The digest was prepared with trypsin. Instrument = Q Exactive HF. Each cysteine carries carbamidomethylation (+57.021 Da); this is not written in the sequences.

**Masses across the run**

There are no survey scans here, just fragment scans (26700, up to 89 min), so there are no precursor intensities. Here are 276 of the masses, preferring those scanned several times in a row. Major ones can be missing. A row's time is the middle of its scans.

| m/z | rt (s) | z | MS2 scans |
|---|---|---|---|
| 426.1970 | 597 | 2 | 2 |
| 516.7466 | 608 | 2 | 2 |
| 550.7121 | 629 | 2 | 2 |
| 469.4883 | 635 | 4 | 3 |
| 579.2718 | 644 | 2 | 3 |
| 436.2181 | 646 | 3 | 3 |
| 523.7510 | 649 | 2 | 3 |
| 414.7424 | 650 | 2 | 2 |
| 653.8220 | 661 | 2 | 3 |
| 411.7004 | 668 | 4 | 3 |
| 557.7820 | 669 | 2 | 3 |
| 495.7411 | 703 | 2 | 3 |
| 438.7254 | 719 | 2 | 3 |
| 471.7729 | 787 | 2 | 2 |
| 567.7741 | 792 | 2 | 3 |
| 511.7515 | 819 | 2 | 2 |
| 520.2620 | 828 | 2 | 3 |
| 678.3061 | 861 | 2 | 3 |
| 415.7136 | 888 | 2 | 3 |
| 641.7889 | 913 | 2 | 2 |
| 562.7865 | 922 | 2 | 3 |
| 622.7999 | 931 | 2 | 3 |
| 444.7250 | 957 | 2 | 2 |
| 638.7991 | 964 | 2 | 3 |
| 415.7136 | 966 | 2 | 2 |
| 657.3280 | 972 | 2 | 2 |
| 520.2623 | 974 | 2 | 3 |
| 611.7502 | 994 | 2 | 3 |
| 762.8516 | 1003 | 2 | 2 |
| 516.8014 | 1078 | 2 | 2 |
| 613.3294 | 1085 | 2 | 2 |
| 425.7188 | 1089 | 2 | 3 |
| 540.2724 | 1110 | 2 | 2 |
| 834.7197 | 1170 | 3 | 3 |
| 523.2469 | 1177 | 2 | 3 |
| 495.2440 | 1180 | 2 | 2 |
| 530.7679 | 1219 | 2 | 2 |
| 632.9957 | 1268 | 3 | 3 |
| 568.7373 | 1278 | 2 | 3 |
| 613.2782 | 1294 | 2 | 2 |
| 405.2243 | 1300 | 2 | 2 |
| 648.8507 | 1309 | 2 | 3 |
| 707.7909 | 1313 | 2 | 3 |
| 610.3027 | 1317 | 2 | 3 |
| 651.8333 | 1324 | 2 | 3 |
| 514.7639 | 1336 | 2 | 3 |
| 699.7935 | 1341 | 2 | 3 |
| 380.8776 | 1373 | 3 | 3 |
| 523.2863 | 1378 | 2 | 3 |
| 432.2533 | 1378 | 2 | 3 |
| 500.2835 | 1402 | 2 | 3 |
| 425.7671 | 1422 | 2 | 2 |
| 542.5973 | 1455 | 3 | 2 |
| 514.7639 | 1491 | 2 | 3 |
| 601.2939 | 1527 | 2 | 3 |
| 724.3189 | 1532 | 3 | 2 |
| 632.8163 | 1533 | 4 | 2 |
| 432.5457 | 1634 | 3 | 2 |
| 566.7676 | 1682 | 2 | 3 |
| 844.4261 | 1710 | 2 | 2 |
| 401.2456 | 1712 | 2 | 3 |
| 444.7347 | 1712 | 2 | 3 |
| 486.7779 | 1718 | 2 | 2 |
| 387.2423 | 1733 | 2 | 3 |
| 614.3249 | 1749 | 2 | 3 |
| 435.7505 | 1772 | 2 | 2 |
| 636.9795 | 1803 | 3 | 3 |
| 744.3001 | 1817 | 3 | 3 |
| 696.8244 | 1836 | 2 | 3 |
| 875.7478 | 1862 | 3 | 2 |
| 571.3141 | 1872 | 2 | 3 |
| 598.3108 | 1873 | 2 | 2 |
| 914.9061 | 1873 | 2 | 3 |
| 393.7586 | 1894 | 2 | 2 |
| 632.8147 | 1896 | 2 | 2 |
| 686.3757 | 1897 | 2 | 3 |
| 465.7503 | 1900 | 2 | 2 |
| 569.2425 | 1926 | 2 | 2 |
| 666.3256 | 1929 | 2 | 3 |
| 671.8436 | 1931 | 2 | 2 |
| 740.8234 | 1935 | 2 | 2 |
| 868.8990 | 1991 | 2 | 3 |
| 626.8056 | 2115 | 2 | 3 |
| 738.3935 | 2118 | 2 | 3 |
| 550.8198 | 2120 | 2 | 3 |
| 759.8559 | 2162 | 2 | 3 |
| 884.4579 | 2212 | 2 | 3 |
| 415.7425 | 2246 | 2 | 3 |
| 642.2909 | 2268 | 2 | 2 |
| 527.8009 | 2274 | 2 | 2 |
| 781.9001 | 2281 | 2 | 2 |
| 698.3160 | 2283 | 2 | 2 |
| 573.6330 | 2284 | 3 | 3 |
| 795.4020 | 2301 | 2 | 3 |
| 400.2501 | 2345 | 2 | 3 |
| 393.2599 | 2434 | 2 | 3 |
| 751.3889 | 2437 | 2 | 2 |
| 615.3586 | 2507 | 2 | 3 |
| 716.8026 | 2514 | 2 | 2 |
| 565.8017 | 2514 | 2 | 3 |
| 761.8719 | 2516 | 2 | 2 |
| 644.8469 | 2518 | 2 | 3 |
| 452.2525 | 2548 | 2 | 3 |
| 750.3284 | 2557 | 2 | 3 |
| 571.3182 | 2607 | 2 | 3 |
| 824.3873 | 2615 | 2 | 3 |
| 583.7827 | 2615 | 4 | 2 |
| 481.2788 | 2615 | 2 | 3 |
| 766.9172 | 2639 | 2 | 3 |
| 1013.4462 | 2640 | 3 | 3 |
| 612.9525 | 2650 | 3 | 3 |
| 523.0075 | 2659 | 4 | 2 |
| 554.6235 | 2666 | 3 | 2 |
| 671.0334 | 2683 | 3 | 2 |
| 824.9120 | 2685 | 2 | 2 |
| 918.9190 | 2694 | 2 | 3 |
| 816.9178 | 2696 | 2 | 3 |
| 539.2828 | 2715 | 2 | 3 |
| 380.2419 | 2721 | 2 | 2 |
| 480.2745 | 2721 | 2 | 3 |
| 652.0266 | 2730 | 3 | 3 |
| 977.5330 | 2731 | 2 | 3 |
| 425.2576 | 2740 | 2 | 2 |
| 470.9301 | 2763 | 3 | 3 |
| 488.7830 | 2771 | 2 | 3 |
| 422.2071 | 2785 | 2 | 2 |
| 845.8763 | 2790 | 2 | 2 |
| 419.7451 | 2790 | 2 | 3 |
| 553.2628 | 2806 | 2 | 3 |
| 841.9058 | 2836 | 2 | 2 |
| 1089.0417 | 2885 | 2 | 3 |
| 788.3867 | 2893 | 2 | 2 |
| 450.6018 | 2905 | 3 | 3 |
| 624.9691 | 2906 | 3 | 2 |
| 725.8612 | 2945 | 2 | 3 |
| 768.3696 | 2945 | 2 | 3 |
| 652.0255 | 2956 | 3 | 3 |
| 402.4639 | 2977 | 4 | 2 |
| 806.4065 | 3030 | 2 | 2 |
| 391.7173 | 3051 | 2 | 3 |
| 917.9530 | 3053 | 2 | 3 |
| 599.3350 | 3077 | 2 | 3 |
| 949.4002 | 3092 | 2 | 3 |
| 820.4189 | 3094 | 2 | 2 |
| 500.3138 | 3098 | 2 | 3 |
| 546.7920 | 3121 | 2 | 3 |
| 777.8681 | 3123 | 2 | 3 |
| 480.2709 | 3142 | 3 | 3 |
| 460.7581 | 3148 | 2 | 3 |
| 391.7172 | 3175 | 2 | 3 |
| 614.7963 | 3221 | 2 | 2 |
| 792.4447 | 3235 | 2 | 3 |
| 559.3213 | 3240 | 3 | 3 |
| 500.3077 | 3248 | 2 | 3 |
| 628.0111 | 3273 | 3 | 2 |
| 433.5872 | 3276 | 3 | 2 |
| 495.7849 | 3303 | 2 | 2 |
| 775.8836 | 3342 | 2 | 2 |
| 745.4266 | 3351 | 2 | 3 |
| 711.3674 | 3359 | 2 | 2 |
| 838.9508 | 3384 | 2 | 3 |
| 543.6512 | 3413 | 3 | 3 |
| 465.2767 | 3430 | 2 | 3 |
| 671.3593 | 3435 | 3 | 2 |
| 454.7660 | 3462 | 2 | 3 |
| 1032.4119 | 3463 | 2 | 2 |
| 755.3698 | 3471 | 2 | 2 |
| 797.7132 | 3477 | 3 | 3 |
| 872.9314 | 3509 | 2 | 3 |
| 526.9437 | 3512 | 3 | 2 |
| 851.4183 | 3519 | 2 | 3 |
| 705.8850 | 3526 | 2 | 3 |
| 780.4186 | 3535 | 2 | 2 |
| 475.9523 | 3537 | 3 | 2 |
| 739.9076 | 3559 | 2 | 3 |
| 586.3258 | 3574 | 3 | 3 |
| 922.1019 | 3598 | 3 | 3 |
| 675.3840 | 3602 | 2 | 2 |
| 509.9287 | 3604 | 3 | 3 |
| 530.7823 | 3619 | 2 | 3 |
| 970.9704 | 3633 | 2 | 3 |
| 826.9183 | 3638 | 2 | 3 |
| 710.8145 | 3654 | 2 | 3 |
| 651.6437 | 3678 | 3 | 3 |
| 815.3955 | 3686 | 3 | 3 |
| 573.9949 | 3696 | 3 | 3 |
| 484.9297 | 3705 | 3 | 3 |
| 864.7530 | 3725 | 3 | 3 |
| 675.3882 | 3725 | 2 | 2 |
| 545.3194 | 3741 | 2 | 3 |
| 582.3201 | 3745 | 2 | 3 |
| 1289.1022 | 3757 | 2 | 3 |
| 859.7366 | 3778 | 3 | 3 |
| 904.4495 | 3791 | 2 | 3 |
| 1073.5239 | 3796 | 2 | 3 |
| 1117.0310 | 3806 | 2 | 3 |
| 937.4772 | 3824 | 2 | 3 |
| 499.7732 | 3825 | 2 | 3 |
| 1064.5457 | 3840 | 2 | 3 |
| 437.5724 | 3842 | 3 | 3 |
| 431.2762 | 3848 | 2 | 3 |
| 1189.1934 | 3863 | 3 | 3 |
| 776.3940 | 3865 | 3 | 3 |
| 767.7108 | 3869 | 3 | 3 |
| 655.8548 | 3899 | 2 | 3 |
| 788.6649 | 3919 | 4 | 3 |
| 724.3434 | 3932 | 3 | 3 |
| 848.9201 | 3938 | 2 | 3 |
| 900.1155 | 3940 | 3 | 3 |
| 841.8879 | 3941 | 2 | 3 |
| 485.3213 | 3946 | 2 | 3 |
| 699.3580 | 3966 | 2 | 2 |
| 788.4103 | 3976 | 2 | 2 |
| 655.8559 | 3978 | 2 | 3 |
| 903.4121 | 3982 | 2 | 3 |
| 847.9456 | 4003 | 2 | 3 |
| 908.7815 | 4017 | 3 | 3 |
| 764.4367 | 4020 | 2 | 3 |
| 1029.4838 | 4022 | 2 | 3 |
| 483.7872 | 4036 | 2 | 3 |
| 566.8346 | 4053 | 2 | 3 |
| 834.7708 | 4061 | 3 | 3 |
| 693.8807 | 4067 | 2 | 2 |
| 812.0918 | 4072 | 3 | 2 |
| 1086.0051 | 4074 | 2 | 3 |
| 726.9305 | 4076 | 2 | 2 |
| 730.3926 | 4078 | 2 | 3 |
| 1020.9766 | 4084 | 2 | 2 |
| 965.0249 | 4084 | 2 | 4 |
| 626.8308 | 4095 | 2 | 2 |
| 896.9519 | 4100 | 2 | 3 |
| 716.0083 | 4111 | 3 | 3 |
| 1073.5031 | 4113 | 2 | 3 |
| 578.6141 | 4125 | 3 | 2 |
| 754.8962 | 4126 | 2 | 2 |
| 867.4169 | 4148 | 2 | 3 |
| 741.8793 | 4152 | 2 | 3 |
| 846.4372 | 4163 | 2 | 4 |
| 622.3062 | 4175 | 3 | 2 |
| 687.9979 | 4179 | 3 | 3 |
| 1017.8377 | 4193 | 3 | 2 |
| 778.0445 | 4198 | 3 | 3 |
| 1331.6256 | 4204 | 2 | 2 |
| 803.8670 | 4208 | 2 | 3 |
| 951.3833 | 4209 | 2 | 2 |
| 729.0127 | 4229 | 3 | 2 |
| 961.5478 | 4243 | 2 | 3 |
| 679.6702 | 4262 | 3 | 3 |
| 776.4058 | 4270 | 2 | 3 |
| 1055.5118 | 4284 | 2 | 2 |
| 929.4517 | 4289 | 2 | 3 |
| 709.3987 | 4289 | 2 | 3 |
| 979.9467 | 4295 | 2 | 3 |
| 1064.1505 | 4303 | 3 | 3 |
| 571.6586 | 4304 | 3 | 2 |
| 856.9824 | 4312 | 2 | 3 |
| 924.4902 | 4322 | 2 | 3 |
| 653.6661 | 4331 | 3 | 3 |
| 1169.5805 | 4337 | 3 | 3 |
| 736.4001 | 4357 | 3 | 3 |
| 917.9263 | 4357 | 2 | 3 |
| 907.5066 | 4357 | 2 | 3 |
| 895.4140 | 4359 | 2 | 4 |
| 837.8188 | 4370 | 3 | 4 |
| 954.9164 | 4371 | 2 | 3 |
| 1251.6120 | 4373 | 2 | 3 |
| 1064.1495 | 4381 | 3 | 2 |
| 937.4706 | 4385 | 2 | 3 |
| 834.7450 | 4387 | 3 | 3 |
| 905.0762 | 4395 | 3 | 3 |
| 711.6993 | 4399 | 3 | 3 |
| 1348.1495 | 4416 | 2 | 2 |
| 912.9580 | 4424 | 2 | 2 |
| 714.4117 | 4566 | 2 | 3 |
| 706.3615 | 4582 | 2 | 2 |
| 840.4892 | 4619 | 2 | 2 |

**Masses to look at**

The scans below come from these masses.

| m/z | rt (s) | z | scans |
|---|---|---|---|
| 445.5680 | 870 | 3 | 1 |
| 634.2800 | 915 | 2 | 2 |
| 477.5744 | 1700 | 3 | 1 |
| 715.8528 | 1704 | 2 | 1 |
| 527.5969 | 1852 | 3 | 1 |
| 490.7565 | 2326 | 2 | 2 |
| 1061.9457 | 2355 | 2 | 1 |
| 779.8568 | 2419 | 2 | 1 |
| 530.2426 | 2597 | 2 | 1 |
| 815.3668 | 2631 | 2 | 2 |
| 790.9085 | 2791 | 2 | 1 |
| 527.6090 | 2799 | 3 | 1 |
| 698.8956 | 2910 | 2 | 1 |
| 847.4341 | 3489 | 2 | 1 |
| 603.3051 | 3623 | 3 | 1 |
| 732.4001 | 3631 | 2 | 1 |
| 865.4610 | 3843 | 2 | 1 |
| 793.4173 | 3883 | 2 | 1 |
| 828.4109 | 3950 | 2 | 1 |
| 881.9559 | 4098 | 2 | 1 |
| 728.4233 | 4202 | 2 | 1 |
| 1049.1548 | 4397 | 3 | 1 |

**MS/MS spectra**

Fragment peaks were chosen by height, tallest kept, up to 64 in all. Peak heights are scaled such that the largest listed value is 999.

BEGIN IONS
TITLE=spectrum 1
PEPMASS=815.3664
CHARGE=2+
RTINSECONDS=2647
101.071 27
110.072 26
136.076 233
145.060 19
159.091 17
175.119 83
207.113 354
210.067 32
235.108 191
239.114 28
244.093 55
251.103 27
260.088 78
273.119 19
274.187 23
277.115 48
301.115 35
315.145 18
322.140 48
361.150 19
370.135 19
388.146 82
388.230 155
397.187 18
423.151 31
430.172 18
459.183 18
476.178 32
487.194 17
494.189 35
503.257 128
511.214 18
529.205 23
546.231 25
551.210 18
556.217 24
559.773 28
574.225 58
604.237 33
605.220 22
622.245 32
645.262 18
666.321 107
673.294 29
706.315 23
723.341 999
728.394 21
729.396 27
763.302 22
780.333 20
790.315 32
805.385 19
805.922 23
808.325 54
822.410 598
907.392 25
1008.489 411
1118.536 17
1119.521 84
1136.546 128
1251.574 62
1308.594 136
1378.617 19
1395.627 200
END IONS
What each peak is: 101.071 [Q immonium]; 136.076 [Y immonium]; 145.060 [internal SG]; 159.091 [W immonium]; 175.119 [y1]; 207.113 [a2]; 235.108 [b2]; 244.093 [internal DQ]; 251.103 [internal YS]; 260.088 [internal SGD]; 274.187 [y2]; 301.115 [internal GDQ]; 315.145 [internal QW]; 322.140 [b3]; 361.150 [b4-H2O]; 388.146 [internal SGDQ]; 388.230 [y3]; 423.151 [internal YSGD]; 430.172 [internal DQW]; 476.178 [b5-H2O]; 487.194 [internal GDQW]; 494.189 [b5]; 503.257 [y4]; 559.773 [y9-H2O(2+)]; 604.237 [b6-H2O]; 605.220 [b6-NH3]; 622.245 [b6]; 666.321 [y5]; 706.315 [y6-NH3]; 723.341 [y6]; 780.333 [a7]; 790.315 [b7-H2O]; 805.385 [y7-NH3]; 808.325 [b7]; 822.410 [y7]; 907.392 [b8]; 1008.489 [y8]; 1118.536 [y9-H2O]; 1119.521 [y9-NH3]; 1136.546 [y9]; 1251.574 [y10]; 1308.594 [y11]; 1395.627 [y12]
Possible sequences: {"AYSGDQWVGYDNVR": "firm, 99%"}

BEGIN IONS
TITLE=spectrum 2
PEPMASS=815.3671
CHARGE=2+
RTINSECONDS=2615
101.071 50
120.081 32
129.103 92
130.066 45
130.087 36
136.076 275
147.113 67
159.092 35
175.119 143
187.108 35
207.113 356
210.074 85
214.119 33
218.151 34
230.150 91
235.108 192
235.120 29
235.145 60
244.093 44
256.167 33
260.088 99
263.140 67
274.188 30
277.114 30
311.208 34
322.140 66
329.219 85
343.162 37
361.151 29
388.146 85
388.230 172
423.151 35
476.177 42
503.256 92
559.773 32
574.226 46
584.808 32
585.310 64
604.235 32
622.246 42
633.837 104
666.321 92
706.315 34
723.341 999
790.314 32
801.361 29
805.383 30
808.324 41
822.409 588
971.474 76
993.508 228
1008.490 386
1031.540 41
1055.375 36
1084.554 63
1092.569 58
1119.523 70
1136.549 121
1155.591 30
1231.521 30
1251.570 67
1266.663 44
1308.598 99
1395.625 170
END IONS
The same precursor as scan 1. Recurring here: that scan's y5, y6, y7, y8, y9, y10, y11 and y12.
What each peak is: 101.071 [Q immonium]; 136.076 [Y immonium]; 159.092 [W immonium]; 175.119 [y1]; 207.113 [a2]; 214.119 [internal NV]; 235.108 [b2]; 244.093 [internal DQ]; 260.088 [internal SGD]; 274.188 [y2]; 322.140 [b3]; 361.151 [b4-H2O]; 388.146 [internal SGDQ]; 388.230 [y3]; 423.151 [internal YSGD]; 476.177 [b5-H2O]; 503.256 [y4]; 559.773 [y9-H2O(2+)]; 604.235 [b6-H2O]; 622.246 [b6]; 666.321 [y5]; 706.315 [y6-NH3]; 723.341 [y6]; 790.314 [b7-H2O]; 805.383 [y7-NH3]; 808.324 [b7]; 822.409 [y7]; 1008.490 [y8]; 1119.523 [y9-NH3]; 1136.549 [y9]; 1251.570 [y10]; 1308.598 [y11]; 1395.625 [y12]
Possible sequences: {"AYSGDQWVGYDNVR": "firm, 99%"}

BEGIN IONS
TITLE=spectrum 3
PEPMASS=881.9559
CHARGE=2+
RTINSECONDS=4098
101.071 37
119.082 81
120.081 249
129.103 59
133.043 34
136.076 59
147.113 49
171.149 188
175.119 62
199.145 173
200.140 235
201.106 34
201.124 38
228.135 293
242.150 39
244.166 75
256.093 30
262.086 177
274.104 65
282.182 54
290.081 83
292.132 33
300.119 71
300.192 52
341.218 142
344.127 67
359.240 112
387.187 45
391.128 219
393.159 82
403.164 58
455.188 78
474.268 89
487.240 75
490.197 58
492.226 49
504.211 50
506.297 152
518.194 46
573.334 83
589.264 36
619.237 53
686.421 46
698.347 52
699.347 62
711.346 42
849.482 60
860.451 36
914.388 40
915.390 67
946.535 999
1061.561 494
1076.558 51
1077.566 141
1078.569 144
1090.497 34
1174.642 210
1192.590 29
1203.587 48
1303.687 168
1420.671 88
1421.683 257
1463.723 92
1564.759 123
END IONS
What each peak is: 133.043 [C(cam) immonium]; 136.076 [Y immonium]; 171.149 [a2]; 175.119 [y1]; 199.145 [b2]; 201.124 [internal VT]; 262.086 [internal TC]; 282.182 [b3-H2O]; 290.081 [internal CE]; 300.192 [b3]; 359.240 [y3]; 391.128 [internal TCE]; 403.164 [internal CEI]; 474.268 [y4]; 490.197 [internal VTCE]; 504.211 [internal TCEI]; 518.194 [internal CEID]; 573.334 [y5]; 589.264 [b5]; 686.421 [y6]; 849.482 [y7]; 946.535 [y8]; 1061.561 [y9]; 1174.642 [y10]; 1303.687 [y11]; 1463.723 [y12]; 1564.759 [y13]
Possible sequences: {"VVTCEIDPYLVDLAR": "firm, 99%"}

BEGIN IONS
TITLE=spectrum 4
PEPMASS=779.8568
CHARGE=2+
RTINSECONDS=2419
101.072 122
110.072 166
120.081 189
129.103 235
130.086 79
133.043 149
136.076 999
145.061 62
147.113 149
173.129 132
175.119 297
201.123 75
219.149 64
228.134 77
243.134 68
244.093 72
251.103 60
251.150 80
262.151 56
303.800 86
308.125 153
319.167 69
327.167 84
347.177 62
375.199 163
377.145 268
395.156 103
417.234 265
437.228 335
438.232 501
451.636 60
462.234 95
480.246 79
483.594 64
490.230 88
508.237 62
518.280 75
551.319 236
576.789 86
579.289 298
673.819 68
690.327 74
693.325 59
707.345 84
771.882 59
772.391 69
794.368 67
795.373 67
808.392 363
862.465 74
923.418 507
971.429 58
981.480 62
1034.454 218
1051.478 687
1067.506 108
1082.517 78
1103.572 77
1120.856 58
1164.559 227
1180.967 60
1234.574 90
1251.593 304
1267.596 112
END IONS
What each peak is: 101.072 [Q immonium]; 120.081 [F immonium]; 136.076 [Y immonium]; 145.061 [b2]; 173.129 [internal SL-CO]; 175.119 [y1]; 201.123 [internal SL]; 244.093 [internal QD]; 251.103 [internal YS]; 308.125 [b3]; 375.199 [y3]; 377.145 [b4-H2O]; 395.156 [b4]; 480.246 [a5]; 490.230 [b5-H2O]; 508.237 [b5]; 579.289 [y5]; 690.327 [y6-NH3]; 707.345 [y6]; 808.392 [y7]; 923.418 [y8]; 1034.454 [y9-NH3]; 1051.478 [y9]; 1164.559 [y10]; 1234.574 [y11-NH3]; 1251.593 [y11]
Possible sequences: {"SGYSLQDTQGFAER": "firm, 99%"}

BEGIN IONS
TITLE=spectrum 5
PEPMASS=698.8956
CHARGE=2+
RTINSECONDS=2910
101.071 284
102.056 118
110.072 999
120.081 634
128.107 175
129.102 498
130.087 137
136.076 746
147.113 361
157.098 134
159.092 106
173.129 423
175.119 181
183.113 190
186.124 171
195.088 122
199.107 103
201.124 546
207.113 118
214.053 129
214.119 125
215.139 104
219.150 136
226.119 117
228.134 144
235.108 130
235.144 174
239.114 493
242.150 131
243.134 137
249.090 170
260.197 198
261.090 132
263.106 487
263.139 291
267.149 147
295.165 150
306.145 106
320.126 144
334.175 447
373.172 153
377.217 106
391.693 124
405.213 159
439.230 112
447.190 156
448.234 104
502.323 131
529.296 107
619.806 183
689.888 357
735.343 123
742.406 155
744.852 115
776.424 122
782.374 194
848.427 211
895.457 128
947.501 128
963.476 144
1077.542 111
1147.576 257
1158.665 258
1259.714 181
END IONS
What each peak is: 101.071 [Q immonium]; 102.056 [E immonium]; 110.072 [H immonium]; 129.102 [y1-H2O]; 130.087 [y1-NH3]; 147.113 [y1]; 239.114 [b2]; 260.197 [y2]; 391.693 [b8(2+)]; 439.230 [b9-H2O(2+)]; 448.234 [b9(2+)]; 502.323 [y4]; 689.888 [precursor-H2O(2+)]; 782.374 [b8]; 895.457 [b9]; 1158.665 [y11]; 1259.714 [y12]
Possible sequences: {"HTSGSLQAILELK": "firm, 99%"}

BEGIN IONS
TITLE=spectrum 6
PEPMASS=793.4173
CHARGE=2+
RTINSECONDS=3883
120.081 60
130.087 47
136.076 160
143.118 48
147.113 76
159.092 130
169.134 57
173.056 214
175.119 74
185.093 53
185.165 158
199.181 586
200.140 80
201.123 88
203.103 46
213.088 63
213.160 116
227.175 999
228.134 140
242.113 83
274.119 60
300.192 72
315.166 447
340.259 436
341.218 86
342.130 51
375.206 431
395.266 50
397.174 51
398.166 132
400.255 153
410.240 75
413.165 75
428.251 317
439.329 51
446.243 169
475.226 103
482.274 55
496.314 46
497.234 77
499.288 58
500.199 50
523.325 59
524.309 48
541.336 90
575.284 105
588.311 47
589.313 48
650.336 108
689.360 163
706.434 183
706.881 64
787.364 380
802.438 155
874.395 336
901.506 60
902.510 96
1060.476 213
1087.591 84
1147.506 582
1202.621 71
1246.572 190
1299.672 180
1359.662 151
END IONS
What each peak is: 130.087 [y1-NH3]; 147.113 [y1]; 159.092 [W immonium]; 185.093 [internal SP]; 185.165 [internal LV-CO]; 199.181 [a2]; 213.088 [internal PD]; 213.160 [internal LV]; 227.175 [b2]; 274.119 [internal SW]; 300.192 [internal LVS]; 340.259 [b3]; 342.130 [internal PDE]; 375.206 [y3]; 413.165 [internal PDEA]; 439.329 [b4]; 446.243 [y4]; 575.284 [y5]; 787.364 [y7]; 874.395 [y8]; 1060.476 [y9]; 1147.506 [y10]; 1246.572 [y11]; 1359.662 [y12]
Possible sequences: {"IILVSWSPDEAPMK": "firm, 99%"}

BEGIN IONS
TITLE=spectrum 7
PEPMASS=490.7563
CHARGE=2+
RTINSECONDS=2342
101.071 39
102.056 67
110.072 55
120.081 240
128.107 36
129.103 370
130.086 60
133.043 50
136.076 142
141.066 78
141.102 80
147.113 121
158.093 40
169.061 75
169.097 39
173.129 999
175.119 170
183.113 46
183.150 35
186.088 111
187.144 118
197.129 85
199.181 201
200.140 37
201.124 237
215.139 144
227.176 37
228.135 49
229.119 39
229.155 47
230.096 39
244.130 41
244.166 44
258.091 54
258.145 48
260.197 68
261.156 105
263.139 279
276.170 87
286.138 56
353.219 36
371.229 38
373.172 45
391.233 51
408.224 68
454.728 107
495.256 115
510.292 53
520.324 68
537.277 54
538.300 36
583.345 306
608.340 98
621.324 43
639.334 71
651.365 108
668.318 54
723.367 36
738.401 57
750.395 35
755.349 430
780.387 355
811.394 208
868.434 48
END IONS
What each peak is: 120.081 [F immonium]; 129.103 [y1-H2O]; 130.086 [y1-NH3]; 147.113 [y1]; 173.129 [a2]; 183.113 [b2-H2O]; 201.124 [b2]; 244.130 [y2-NH3]; 258.145 [b3]; 261.156 [y2]; 286.138 [internal LGD]; 373.172 [b4]; 408.224 [y3]; 495.256 [y4]; 608.340 [y5]; 723.367 [y6]; 780.387 [y7]
Possible sequences: {"SLGDISFNK": "firm, 98%"}

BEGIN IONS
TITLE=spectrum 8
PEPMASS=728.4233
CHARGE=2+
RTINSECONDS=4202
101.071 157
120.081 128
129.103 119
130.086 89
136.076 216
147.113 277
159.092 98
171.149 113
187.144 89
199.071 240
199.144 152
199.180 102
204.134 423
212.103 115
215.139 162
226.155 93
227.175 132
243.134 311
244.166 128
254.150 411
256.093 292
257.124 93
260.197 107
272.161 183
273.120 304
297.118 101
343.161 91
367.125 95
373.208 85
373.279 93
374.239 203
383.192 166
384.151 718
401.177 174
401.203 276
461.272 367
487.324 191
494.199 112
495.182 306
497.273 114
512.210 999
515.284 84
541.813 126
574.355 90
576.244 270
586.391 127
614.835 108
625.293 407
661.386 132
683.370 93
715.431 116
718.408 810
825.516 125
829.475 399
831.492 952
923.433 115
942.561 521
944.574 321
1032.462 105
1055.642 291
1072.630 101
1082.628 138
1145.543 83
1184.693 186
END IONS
What each peak is: 129.103 [y1-H2O]; 130.086 [y1-NH3]; 147.113 [y1]; 244.166 [a3]; 254.150 [b3-H2O]; 260.197 [y2]; 272.161 [b3]; 343.161 [internal NEV]; 373.208 [a4]; 373.279 [y3]; 383.192 [b4-H2O]; 401.203 [b4]; 487.324 [y4]; 586.391 [y5]; 715.431 [y6]; 829.475 [y7]; 942.561 [y8]; 1055.642 [y9]; 1184.693 [y10]
Possible sequences: {"GTIEILNEVNLIK": "firm, 99%"}

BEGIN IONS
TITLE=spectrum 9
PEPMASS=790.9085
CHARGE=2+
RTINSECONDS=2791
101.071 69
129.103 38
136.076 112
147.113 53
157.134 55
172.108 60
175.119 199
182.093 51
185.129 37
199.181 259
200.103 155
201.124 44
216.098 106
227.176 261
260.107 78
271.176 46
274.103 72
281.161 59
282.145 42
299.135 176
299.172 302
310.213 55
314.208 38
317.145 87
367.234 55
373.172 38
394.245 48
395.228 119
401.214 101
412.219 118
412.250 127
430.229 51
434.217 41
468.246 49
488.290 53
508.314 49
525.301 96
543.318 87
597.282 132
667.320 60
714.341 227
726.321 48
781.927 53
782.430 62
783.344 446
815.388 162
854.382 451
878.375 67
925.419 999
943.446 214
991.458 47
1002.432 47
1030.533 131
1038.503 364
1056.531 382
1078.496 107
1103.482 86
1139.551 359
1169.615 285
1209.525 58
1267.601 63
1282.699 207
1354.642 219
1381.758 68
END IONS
What each peak is: 101.071 [Q immonium]; 136.076 [Y immonium]; 157.134 [internal IA-CO]; 175.119 [y1]; 185.129 [internal IA]; 199.181 [a2]; 200.103 [internal AAG]; 201.124 [internal LS]; 216.098 [internal SQ]; 227.176 [b2]; 260.107 [internal CV]; 299.135 [internal SQT-H2O]; 314.208 [b3]; 317.145 [internal SQT]; 430.229 [internal LSQT]; 434.217 [y3]; 525.301 [b5-H2O]; 543.318 [b5]; 597.282 [y4]; 726.321 [y5]; 783.344 [y6]; 854.382 [y7]; 925.419 [y8]; 1038.503 [y9]; 1139.551 [y10]; 1267.601 [y11]; 1354.642 [y12]
Possible sequences: {"LLSQTIAAGEYCVR": "firm, 99%"}

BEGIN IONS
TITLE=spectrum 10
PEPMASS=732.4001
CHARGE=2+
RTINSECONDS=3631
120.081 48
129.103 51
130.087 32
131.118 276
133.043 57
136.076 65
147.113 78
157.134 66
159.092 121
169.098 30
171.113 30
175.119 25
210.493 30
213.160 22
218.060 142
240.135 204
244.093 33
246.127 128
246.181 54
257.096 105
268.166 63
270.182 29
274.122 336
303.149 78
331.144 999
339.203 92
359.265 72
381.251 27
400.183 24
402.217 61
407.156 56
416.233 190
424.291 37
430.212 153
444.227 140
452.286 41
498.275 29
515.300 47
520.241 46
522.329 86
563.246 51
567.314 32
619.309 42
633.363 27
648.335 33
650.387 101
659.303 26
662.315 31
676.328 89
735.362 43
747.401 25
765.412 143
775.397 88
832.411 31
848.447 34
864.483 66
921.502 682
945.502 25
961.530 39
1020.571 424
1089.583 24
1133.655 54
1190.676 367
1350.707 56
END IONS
What each peak is: 129.103 [y1-H2O]; 130.087 [y1-NH3]; 133.043 [C(cam) immonium]; 136.076 [Y immonium]; 147.113 [y1]; 171.113 [internal GL]; 213.160 [internal LV]; 218.060 [internal CG]; 244.093 [internal DQ]; 246.127 [a2]; 246.181 [y2]; 270.182 [internal GLV]; 274.122 [b2]; 303.149 [a3]; 331.144 [b3]; 359.265 [y3]; 400.183 [internal GVDQ]; 407.156 [internal DQY]; 416.233 [a4]; 430.212 [internal CGLV]; 444.227 [b4]; 520.241 [internal DQYL]; 522.329 [y4]; 633.363 [y5-NH3]; 650.387 [y5]; 747.401 [y6-H2O]; 765.412 [y6]; 864.483 [y7]; 921.502 [y8]; 1020.571 [y9]; 1133.655 [y10]; 1190.676 [y11]; 1350.707 [y12]
Possible sequences: {"ICGLVGVDQYLVK": "firm, 99%"}

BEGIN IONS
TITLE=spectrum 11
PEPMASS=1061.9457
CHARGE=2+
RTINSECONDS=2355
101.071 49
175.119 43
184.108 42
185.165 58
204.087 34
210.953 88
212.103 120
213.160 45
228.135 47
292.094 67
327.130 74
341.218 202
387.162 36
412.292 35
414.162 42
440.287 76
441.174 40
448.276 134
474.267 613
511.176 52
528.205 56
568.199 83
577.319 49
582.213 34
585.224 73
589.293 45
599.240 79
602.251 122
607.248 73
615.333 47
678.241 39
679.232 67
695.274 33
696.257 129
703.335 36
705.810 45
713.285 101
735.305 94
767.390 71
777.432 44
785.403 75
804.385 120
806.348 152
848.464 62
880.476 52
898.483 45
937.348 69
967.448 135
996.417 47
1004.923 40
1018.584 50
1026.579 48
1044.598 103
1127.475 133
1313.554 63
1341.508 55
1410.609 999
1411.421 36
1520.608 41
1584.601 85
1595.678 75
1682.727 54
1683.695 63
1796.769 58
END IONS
What each peak is: 101.071 [Q immonium]; 175.119 [y1]; 184.108 [a2]; 212.103 [b2]; 327.130 [b3]; 387.162 [internal NSGQ]; 414.162 [internal PDNS]; 441.174 [b4]; 474.267 [y4]; 511.176 [b5-NH3]; 528.205 [b5]; 568.199 [b6-NH3]; 585.224 [b6]; 589.293 [y5]; 599.240 [internal PDNSGQ]; 695.274 [b7-H2O]; 696.257 [b7-NH3]; 703.335 [y6]; 705.810 [y11(2+)]; 713.285 [b7]; 804.385 [y7]; 967.448 [y8]; 996.417 [b9]; 1004.923 [y17(2+)]; 1127.475 [y9]; 1313.554 [y10]; 1410.609 [y11]; 1595.678 [y13]; 1682.727 [y14]; 1796.769 [y15]
Possible sequences: {"NPDNSGQPWCYTNDPTTR": "firm, 99%"}

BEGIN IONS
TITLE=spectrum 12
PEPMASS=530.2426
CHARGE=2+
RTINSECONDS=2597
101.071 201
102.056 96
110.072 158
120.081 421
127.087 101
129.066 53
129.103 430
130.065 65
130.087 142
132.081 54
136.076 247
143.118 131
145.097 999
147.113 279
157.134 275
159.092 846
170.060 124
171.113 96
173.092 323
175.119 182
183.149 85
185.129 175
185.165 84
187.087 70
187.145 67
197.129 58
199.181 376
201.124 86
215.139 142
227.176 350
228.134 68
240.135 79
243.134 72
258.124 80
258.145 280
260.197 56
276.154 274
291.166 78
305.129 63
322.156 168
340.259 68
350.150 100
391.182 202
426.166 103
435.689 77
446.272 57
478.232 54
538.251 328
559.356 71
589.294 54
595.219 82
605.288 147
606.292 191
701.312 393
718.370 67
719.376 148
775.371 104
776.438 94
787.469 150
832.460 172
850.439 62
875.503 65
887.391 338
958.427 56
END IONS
What each peak is: 102.056 [E immonium]; 120.081 [F immonium]; 129.103 [y1-H2O]; 130.087 [y1-NH3]; 136.076 [Y immonium]; 145.097 [a2]; 147.113 [y1]; 159.092 [W immonium]; 173.092 [b2]; 258.124 [internal AW]; 258.145 [y2-H2O]; 276.154 [y2]; 322.156 [internal WY-CO]; 350.150 [internal WY]; 391.182 [y3]; 426.166 [internal YFD]; 435.689 [y6-NH3(2+)]; 538.251 [y4]; 701.312 [y5]; 887.391 [y6]; 958.427 [y7]
Possible sequences: {"TAWYFDEK": "firm, 99%"}

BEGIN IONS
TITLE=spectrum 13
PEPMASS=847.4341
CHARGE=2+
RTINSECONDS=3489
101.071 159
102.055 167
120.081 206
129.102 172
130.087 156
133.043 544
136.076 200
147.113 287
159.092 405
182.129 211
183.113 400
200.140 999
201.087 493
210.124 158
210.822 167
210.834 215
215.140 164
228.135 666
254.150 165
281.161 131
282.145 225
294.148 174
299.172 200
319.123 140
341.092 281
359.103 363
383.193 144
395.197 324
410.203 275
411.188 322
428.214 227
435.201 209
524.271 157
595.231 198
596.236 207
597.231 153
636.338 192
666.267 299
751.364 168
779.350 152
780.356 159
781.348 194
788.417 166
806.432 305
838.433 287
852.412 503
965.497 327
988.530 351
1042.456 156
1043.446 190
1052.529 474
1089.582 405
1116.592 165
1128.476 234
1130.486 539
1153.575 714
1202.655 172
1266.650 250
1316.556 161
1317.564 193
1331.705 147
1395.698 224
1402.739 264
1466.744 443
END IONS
What each peak is: 101.071 [a1]; 102.055 [E immonium]; 129.102 [y1-H2O]; 130.087 [y1-NH3]; 147.113 [y1]; 200.140 [a2]; 201.087 [internal AE]; 210.124 [b2-H2O]; 215.140 [internal LT]; 228.135 [b2]; 281.161 [b3-H2O]; 282.145 [b3-NH3]; 294.148 [y2]; 299.172 [b3]; 395.197 [y3]; 410.203 [b4-H2O]; 411.188 [b4-NH3]; 428.214 [b4]; 524.271 [b5-NH3]; 636.338 [y5]; 751.364 [y6]; 788.417 [y7-CH4SO]; 838.433 [precursor-H2O(2+)]; 852.412 [y7]; 965.497 [y8]; 988.530 [y9-CH4SO]; 1052.529 [y9]; 1089.582 [y10-CH4SO]; 1153.575 [y10]; 1202.655 [y11-CH4SO]; 1266.650 [y11]; 1331.705 [y12-CH4SO]; 1395.698 [y12]; 1402.739 [y13-CH4SO]; 1466.744 [y13]
Possible sequences: {"QVAELTSITDQLTM(ox)K": "firm, 99%"}

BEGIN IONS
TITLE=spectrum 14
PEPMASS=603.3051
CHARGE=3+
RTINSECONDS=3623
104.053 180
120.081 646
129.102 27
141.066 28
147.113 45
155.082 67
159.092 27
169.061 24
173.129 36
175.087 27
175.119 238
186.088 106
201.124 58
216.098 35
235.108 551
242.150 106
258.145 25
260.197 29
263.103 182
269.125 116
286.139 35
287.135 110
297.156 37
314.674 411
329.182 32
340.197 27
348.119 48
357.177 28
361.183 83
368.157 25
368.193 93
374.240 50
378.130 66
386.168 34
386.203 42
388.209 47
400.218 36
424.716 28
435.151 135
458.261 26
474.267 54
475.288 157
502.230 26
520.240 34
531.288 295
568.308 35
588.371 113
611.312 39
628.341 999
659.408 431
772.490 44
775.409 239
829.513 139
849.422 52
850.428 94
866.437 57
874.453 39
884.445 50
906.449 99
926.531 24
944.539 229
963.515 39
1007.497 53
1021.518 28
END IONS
What each peak is: 104.053 [M immonium]; 120.081 [F immonium]; 155.082 [internal PG]; 169.061 [b2-NH3]; 173.129 [internal TV-CO]; 175.119 [y1]; 186.088 [b2]; 201.124 [internal TV]; 216.098 [internal NT]; 242.150 [internal GIA]; 258.145 [internal LSG]; 269.125 [b3-H2O]; 287.135 [b3]; 314.674 [y6(2+)]; 357.177 [internal GIAD]; 361.183 [y3]; 368.193 [b4-H2O]; 386.203 [b4]; 388.209 [y7(2+)]; 474.267 [y4]; 531.288 [y5]; 568.308 [b6-H2O]; 611.312 [y6-NH3]; 628.341 [y6]; 775.409 [y7]; 884.445 [b10-H2O]; 906.449 [y8]; 1007.497 [y9]
Possible sequences: {"ANTVLSGGTTMFPGIADR": "firm, 99%"}

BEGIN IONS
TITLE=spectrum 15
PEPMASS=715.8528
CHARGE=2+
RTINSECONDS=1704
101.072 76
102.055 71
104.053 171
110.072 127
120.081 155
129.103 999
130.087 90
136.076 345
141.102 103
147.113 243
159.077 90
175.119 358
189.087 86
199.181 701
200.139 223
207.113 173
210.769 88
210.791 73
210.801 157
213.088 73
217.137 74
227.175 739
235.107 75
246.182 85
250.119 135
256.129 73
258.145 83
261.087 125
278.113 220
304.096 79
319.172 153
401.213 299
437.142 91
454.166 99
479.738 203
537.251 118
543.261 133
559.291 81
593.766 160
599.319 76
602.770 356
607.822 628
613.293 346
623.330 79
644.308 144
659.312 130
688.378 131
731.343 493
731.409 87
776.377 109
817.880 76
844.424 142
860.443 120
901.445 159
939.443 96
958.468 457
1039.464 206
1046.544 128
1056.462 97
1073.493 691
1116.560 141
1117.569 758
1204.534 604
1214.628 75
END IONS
What each peak is: 104.053 [M immonium]; 110.072 [H immonium]; 175.119 [y1]; 189.087 [internal ST]; 199.181 [a2]; 227.175 [b2]; 258.145 [internal GLS]; 304.096 [internal MDG]; 319.172 [y3]; 479.738 [y10(2+)]; 537.251 [y11(2+)]; 543.261 [y5]; 593.766 [y12-H2O(2+)]; 602.770 [y12(2+)]; 644.308 [y6]; 659.312 [y13(2+)]; 731.343 [y7]; 844.424 [y8]; 901.445 [y9]; 958.468 [y10]; 1056.462 [y11-NH3]; 1073.493 [y11]; 1204.534 [y12]
Possible sequences: {"LLMDGGLSTSHGSR": "firm, 99%"}

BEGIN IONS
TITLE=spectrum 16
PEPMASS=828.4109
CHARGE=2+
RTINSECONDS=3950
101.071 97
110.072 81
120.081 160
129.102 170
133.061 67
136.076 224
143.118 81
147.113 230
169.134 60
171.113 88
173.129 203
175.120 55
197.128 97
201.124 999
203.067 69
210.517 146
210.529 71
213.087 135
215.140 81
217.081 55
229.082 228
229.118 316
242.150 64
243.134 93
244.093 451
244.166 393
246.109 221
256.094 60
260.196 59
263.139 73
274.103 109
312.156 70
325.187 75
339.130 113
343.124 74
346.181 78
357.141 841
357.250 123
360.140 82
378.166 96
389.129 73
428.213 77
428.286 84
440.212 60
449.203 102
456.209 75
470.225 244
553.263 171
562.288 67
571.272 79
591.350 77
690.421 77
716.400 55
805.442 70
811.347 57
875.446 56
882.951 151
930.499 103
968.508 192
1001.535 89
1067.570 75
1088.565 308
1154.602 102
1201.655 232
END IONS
What each peak is: 129.102 [y1-H2O]; 136.076 [Y immonium]; 147.113 [y1]; 201.124 [a2]; 229.118 [b2]; 244.166 [y2]; 256.094 [internal SDA-H2O]; 274.103 [internal SDA]; 357.250 [y3]; 378.166 [internal VYD]; 428.286 [y4]; 449.203 [internal DVYA]; 591.350 [y5]; 690.421 [y6]; 805.442 [y7]; 968.508 [y8]; 1067.570 [y9]; 1154.602 [y10]
Possible sequences: {"DISDASVYDVYALPK": "firm, 99%"}

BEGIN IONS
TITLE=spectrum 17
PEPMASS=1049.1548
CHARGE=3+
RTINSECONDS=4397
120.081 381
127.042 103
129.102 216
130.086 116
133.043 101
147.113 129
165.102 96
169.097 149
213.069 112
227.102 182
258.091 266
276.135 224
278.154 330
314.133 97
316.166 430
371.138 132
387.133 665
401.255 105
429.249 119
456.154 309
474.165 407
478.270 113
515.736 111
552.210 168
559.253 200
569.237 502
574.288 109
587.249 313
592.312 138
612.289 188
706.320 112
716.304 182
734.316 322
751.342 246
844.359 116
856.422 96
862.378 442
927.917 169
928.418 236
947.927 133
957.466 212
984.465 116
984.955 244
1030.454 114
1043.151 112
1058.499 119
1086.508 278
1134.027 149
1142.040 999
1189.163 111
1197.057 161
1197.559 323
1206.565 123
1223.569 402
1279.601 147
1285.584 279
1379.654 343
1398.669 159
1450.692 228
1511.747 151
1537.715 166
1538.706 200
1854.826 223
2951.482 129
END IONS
What each peak is: 120.081 [F immonium]; 129.102 [y1-H2O]; 130.086 [y1-NH3]; 133.043 [a1]; 147.113 [y1]; 258.091 [b2]; 278.154 [y2]; 387.133 [b3]; 478.270 [y4]; 592.312 [y5]; 612.289 [y10(2+)]; 856.422 [y7]; 957.466 [y8]; 1086.508 [y9]; 1223.569 [y10]
Possible sequences: {"CPEALM(ox)QPSFLGMEAAGIHETTYNSIMK picked at isotope +3": "speculative, 30%", "CPEAMLQPSFLGMESAGLHETTYNSIMK picked at isotope +3": "speculative, 30%", "CPEAMLQPSFLGMESAGIHETTYNSIMK picked at isotope +3": "speculative, 30%"}

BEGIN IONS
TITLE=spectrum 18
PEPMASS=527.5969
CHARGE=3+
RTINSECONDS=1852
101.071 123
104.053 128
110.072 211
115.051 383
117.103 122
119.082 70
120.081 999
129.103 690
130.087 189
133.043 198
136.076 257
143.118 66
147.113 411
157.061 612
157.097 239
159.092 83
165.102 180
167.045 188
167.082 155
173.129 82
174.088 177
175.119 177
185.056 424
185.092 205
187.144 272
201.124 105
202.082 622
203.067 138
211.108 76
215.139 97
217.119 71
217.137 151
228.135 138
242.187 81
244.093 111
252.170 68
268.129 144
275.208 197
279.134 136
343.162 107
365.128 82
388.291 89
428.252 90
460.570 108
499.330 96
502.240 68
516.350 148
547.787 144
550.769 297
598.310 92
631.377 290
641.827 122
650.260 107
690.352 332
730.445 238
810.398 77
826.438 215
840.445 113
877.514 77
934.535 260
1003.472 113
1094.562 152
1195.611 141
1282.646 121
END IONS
What each peak is: 101.071 [Q immonium]; 120.081 [F immonium]; 129.103 [y1-H2O]; 130.087 [y1-NH3]; 133.043 [C(cam) immonium]; 147.113 [y1]; 157.097 [internal PS-CO]; 167.082 [internal PS-H2O]; 174.088 [a2]; 185.056 [b2-NH3]; 185.092 [internal PS]; 202.082 [b2]; 242.187 [internal LK]; 244.093 [internal DQ]; 275.208 [y2]; 343.162 [internal VDQ]; 365.128 [internal CGF]; 388.291 [y3]; 460.570 [y12(3+)]; 516.350 [y4]; 547.787 [y9(2+)]; 598.310 [y10(2+)]; 631.377 [y5]; 641.827 [y11(2+)]; 650.260 [internal PSTCGF]; 690.352 [y12(2+)]; 730.445 [y6]; 877.514 [y7]; 934.535 [y8]; 1094.562 [y9]; 1195.611 [y10]; 1282.646 [y11]
Possible sequences: {"SNPSTCGFVDQLKK": "firm, 99%"}

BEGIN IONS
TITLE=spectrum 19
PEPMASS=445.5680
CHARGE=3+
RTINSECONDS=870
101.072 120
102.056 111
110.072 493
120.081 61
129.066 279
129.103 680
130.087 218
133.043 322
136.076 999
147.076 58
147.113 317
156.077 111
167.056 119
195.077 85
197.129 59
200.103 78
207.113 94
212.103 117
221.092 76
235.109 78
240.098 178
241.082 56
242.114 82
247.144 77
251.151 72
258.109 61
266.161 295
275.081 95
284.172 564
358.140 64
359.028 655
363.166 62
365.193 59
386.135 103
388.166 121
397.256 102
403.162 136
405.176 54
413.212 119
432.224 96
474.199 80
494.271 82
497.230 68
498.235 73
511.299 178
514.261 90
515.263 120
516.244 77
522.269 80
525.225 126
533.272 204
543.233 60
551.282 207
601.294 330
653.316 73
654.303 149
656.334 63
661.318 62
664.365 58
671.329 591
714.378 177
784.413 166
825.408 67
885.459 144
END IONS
What each peak is: 110.072 [H immonium]; 129.103 [y1-H2O]; 130.087 [y1-NH3]; 133.043 [C(cam) immonium]; 136.076 [Y immonium]; 147.113 [y1]; 221.092 [internal YG]; 251.151 [internal LH]; 266.161 [y2-H2O]; 275.081 [internal CN]; 284.172 [y2]; 365.193 [internal NLH]; 388.166 [internal LCN]; 397.256 [y3]; 432.224 [b4-H2O]; 494.271 [y4-NH3]; 511.299 [y4]; 522.269 [y9(2+)]; 525.225 [internal CNLH]; 533.272 [b5-H2O]; 551.282 [b5]; 654.303 [y5-NH3]; 664.365 [b6]; 671.329 [y5]; 784.413 [y6]; 885.459 [y7]
Possible sequences: {"KYGTTLCNLHK": "firm, 99%"}

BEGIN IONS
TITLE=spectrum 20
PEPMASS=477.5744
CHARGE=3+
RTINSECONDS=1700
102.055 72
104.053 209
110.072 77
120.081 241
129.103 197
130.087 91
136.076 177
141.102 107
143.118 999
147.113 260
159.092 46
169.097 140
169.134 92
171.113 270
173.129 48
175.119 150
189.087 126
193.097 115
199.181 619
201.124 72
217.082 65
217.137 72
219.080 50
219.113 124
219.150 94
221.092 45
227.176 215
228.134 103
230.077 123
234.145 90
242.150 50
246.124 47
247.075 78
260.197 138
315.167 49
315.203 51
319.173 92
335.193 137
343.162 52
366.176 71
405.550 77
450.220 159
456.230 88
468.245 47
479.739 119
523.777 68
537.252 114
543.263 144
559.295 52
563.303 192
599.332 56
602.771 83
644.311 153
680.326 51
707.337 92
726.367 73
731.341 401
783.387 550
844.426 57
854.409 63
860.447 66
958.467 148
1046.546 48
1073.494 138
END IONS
The same neutral mass as scan 15, at another charge and at about the same time. Shared peaks include scan 15's y6, y7, y8, y10, y10(2+), y11, y11(2+) and y12(2+).
What each peak is: 104.053 [M immonium]; 110.072 [H immonium]; 175.119 [y1]; 199.181 [a2]; 227.176 [b2]; 228.134 [internal GGL]; 230.077 [internal DGG]; 315.167 [internal GGLS]; 319.173 [y3]; 343.162 [internal DGGL]; 366.176 [y7(2+)]; 456.230 [y4]; 479.739 [y10(2+)]; 537.252 [y11(2+)]; 543.263 [y5]; 602.771 [y12(2+)]; 644.311 [y6]; 731.341 [y7]; 844.426 [y8]; 958.467 [y10]; 1073.494 [y11]
Possible sequences: {"LLMDGGLSTSHGSR": "firm, 99%"}

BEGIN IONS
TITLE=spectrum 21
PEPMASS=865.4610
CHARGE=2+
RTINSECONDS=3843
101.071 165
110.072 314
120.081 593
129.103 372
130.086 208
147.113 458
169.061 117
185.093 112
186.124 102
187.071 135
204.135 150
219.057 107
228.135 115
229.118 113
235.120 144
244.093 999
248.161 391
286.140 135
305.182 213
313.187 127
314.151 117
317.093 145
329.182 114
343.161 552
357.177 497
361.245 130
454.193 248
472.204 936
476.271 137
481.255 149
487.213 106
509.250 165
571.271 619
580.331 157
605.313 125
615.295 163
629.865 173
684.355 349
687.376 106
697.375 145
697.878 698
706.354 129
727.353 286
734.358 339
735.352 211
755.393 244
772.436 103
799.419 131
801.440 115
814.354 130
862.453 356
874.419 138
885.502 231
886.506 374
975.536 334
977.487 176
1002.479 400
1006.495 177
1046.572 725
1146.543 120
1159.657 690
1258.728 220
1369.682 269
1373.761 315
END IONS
What each peak is: 129.103 [y1-H2O]; 130.086 [y1-NH3]; 147.113 [y1]; 169.061 [b2-H2O]; 187.071 [b2]; 228.135 [internal GGL]; 229.118 [internal LD]; 244.093 [b3]; 248.161 [y2]; 286.140 [internal GLD]; 329.182 [a4]; 343.161 [internal GGLD]; 357.177 [b4]; 361.245 [y3]; 454.193 [b5-H2O]; 472.204 [b5]; 476.271 [y4]; 571.271 [b6]; 580.331 [y10(2+)]; 605.313 [y5]; 629.865 [y11(2+)]; 684.355 [b7]; 687.376 [y12(2+)]; 734.358 [y6]; 755.393 [b8]; 772.436 [y14(2+)]; 862.453 [y7]; 975.536 [y8]; 1046.572 [y9]; 1159.657 [y10]; 1258.728 [y11]; 1369.682 [b13]; 1373.761 [y12]
Possible sequences: {"(ac)-SGGLDVLALKEEDITK": "firm, 99%"}

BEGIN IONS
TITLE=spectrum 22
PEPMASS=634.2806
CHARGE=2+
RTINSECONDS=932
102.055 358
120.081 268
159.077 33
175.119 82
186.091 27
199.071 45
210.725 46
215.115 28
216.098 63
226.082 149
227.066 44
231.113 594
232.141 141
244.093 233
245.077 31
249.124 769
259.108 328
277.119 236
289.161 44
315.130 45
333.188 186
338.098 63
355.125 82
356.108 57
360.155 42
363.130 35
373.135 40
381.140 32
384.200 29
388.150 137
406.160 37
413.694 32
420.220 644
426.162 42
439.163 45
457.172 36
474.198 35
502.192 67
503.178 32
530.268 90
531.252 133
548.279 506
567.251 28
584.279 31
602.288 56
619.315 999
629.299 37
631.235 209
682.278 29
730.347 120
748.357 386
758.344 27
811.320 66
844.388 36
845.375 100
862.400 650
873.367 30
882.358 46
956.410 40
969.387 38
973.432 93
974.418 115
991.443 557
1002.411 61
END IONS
What each peak is: 102.055 [a1]; 120.081 [F immonium]; 159.077 [internal TG]; 175.119 [y1]; 215.115 [y2-NH3]; 216.098 [internal QS]; 226.082 [internal EN-H2O]; 232.141 [y2]; 244.093 [internal EN]; 249.124 [a2]; 259.108 [b2-H2O]; 277.119 [b2]; 315.130 [internal NEA]; 333.188 [y3]; 355.125 [internal ENE-H2O]; 373.135 [internal ENE]; 388.150 [b3-H2O]; 406.160 [b3]; 420.220 [y4]; 502.192 [b4-H2O]; 503.178 [b4-NH3]; 530.268 [y5-H2O]; 531.252 [y5-NH3]; 548.279 [y5]; 602.288 [y6-NH3]; 619.315 [y6]; 631.235 [b5-H2O]; 730.347 [y7-H2O]; 748.357 [y7]; 844.388 [y8-H2O]; 845.375 [y8-NH3]; 862.400 [y8]; 973.432 [y9-H2O]; 974.418 [y9-NH3]; 991.443 [y9]
Possible sequences: {"EFENEAQSTGR": "firm, 99%"}

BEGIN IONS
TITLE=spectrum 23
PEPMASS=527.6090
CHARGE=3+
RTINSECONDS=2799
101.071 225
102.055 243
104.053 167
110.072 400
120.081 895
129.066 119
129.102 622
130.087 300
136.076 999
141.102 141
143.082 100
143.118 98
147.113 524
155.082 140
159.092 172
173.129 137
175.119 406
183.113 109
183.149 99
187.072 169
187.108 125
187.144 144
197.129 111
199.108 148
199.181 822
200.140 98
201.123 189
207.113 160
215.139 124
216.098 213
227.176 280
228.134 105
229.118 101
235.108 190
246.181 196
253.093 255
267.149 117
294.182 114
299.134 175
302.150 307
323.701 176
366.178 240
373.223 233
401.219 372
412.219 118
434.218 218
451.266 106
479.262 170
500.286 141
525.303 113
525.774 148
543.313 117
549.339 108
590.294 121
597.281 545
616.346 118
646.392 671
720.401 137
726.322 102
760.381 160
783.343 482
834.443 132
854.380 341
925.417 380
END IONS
Same neutral mass as scan 9, at another charge and at about the same time. Recurring here: that scan's b5, y1, y3, y4, y5, y6, y7 and y8.
What each peak is: 101.071 [Q immonium]; 102.055 [E immonium]; 136.076 [Y immonium]; 175.119 [y1]; 199.181 [a2]; 227.176 [b2]; 434.218 [y3]; 525.303 [b5-H2O]; 543.313 [b5]; 597.281 [y4]; 726.322 [y5]; 783.343 [y6]; 854.380 [y7]; 925.417 [y8]
Possible sequences: {"LLSQTIAAGEYCVR": "firm, 99%"}

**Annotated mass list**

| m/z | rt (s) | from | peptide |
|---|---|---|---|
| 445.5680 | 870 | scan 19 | KYGTTLCNLHK |
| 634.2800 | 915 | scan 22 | EFENEAQSTGR |
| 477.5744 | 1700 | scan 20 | LLMDGGLSTSHGSR |
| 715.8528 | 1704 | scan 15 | LLMDGGLSTSHGSR |
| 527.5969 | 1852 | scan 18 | SNPSTCGFVDQLKK |
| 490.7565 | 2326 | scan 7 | SLGDISFNK |
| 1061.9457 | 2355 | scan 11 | NPDNSGQPWCYTNDPTTR |
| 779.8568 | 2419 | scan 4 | SGYSLQDTQGFAER |
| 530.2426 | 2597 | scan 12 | TAWYFDEK |
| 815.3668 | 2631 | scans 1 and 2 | AYSGDQWVGYDNVR |
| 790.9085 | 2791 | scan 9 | LLSQTIAAGEYCVR |
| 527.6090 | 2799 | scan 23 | LLSQTIAAGEYCVR |
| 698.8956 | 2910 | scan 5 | HTSGSLQAILELK |
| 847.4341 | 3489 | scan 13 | QVAELTSITDQLTM(ox)K |
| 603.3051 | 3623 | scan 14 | ANTVLSGGTTMFPGIADR |
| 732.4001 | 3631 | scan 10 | ICGLVGVDQYLVK |
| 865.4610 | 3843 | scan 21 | (ac)-SGGLDVLALKEEDITK |
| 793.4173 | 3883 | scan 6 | IILVSWSPDEAPMK |
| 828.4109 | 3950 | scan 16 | DISDASVYDVYALPK |
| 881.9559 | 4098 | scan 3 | VVTCEIDPYLVDLAR |
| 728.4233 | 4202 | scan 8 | GTIEILNEVNLIK |
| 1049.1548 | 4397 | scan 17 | CPEALM(ox)QPSFLGMEAAGIHETTYNSIMK picked at isotope +3 (only a guess) |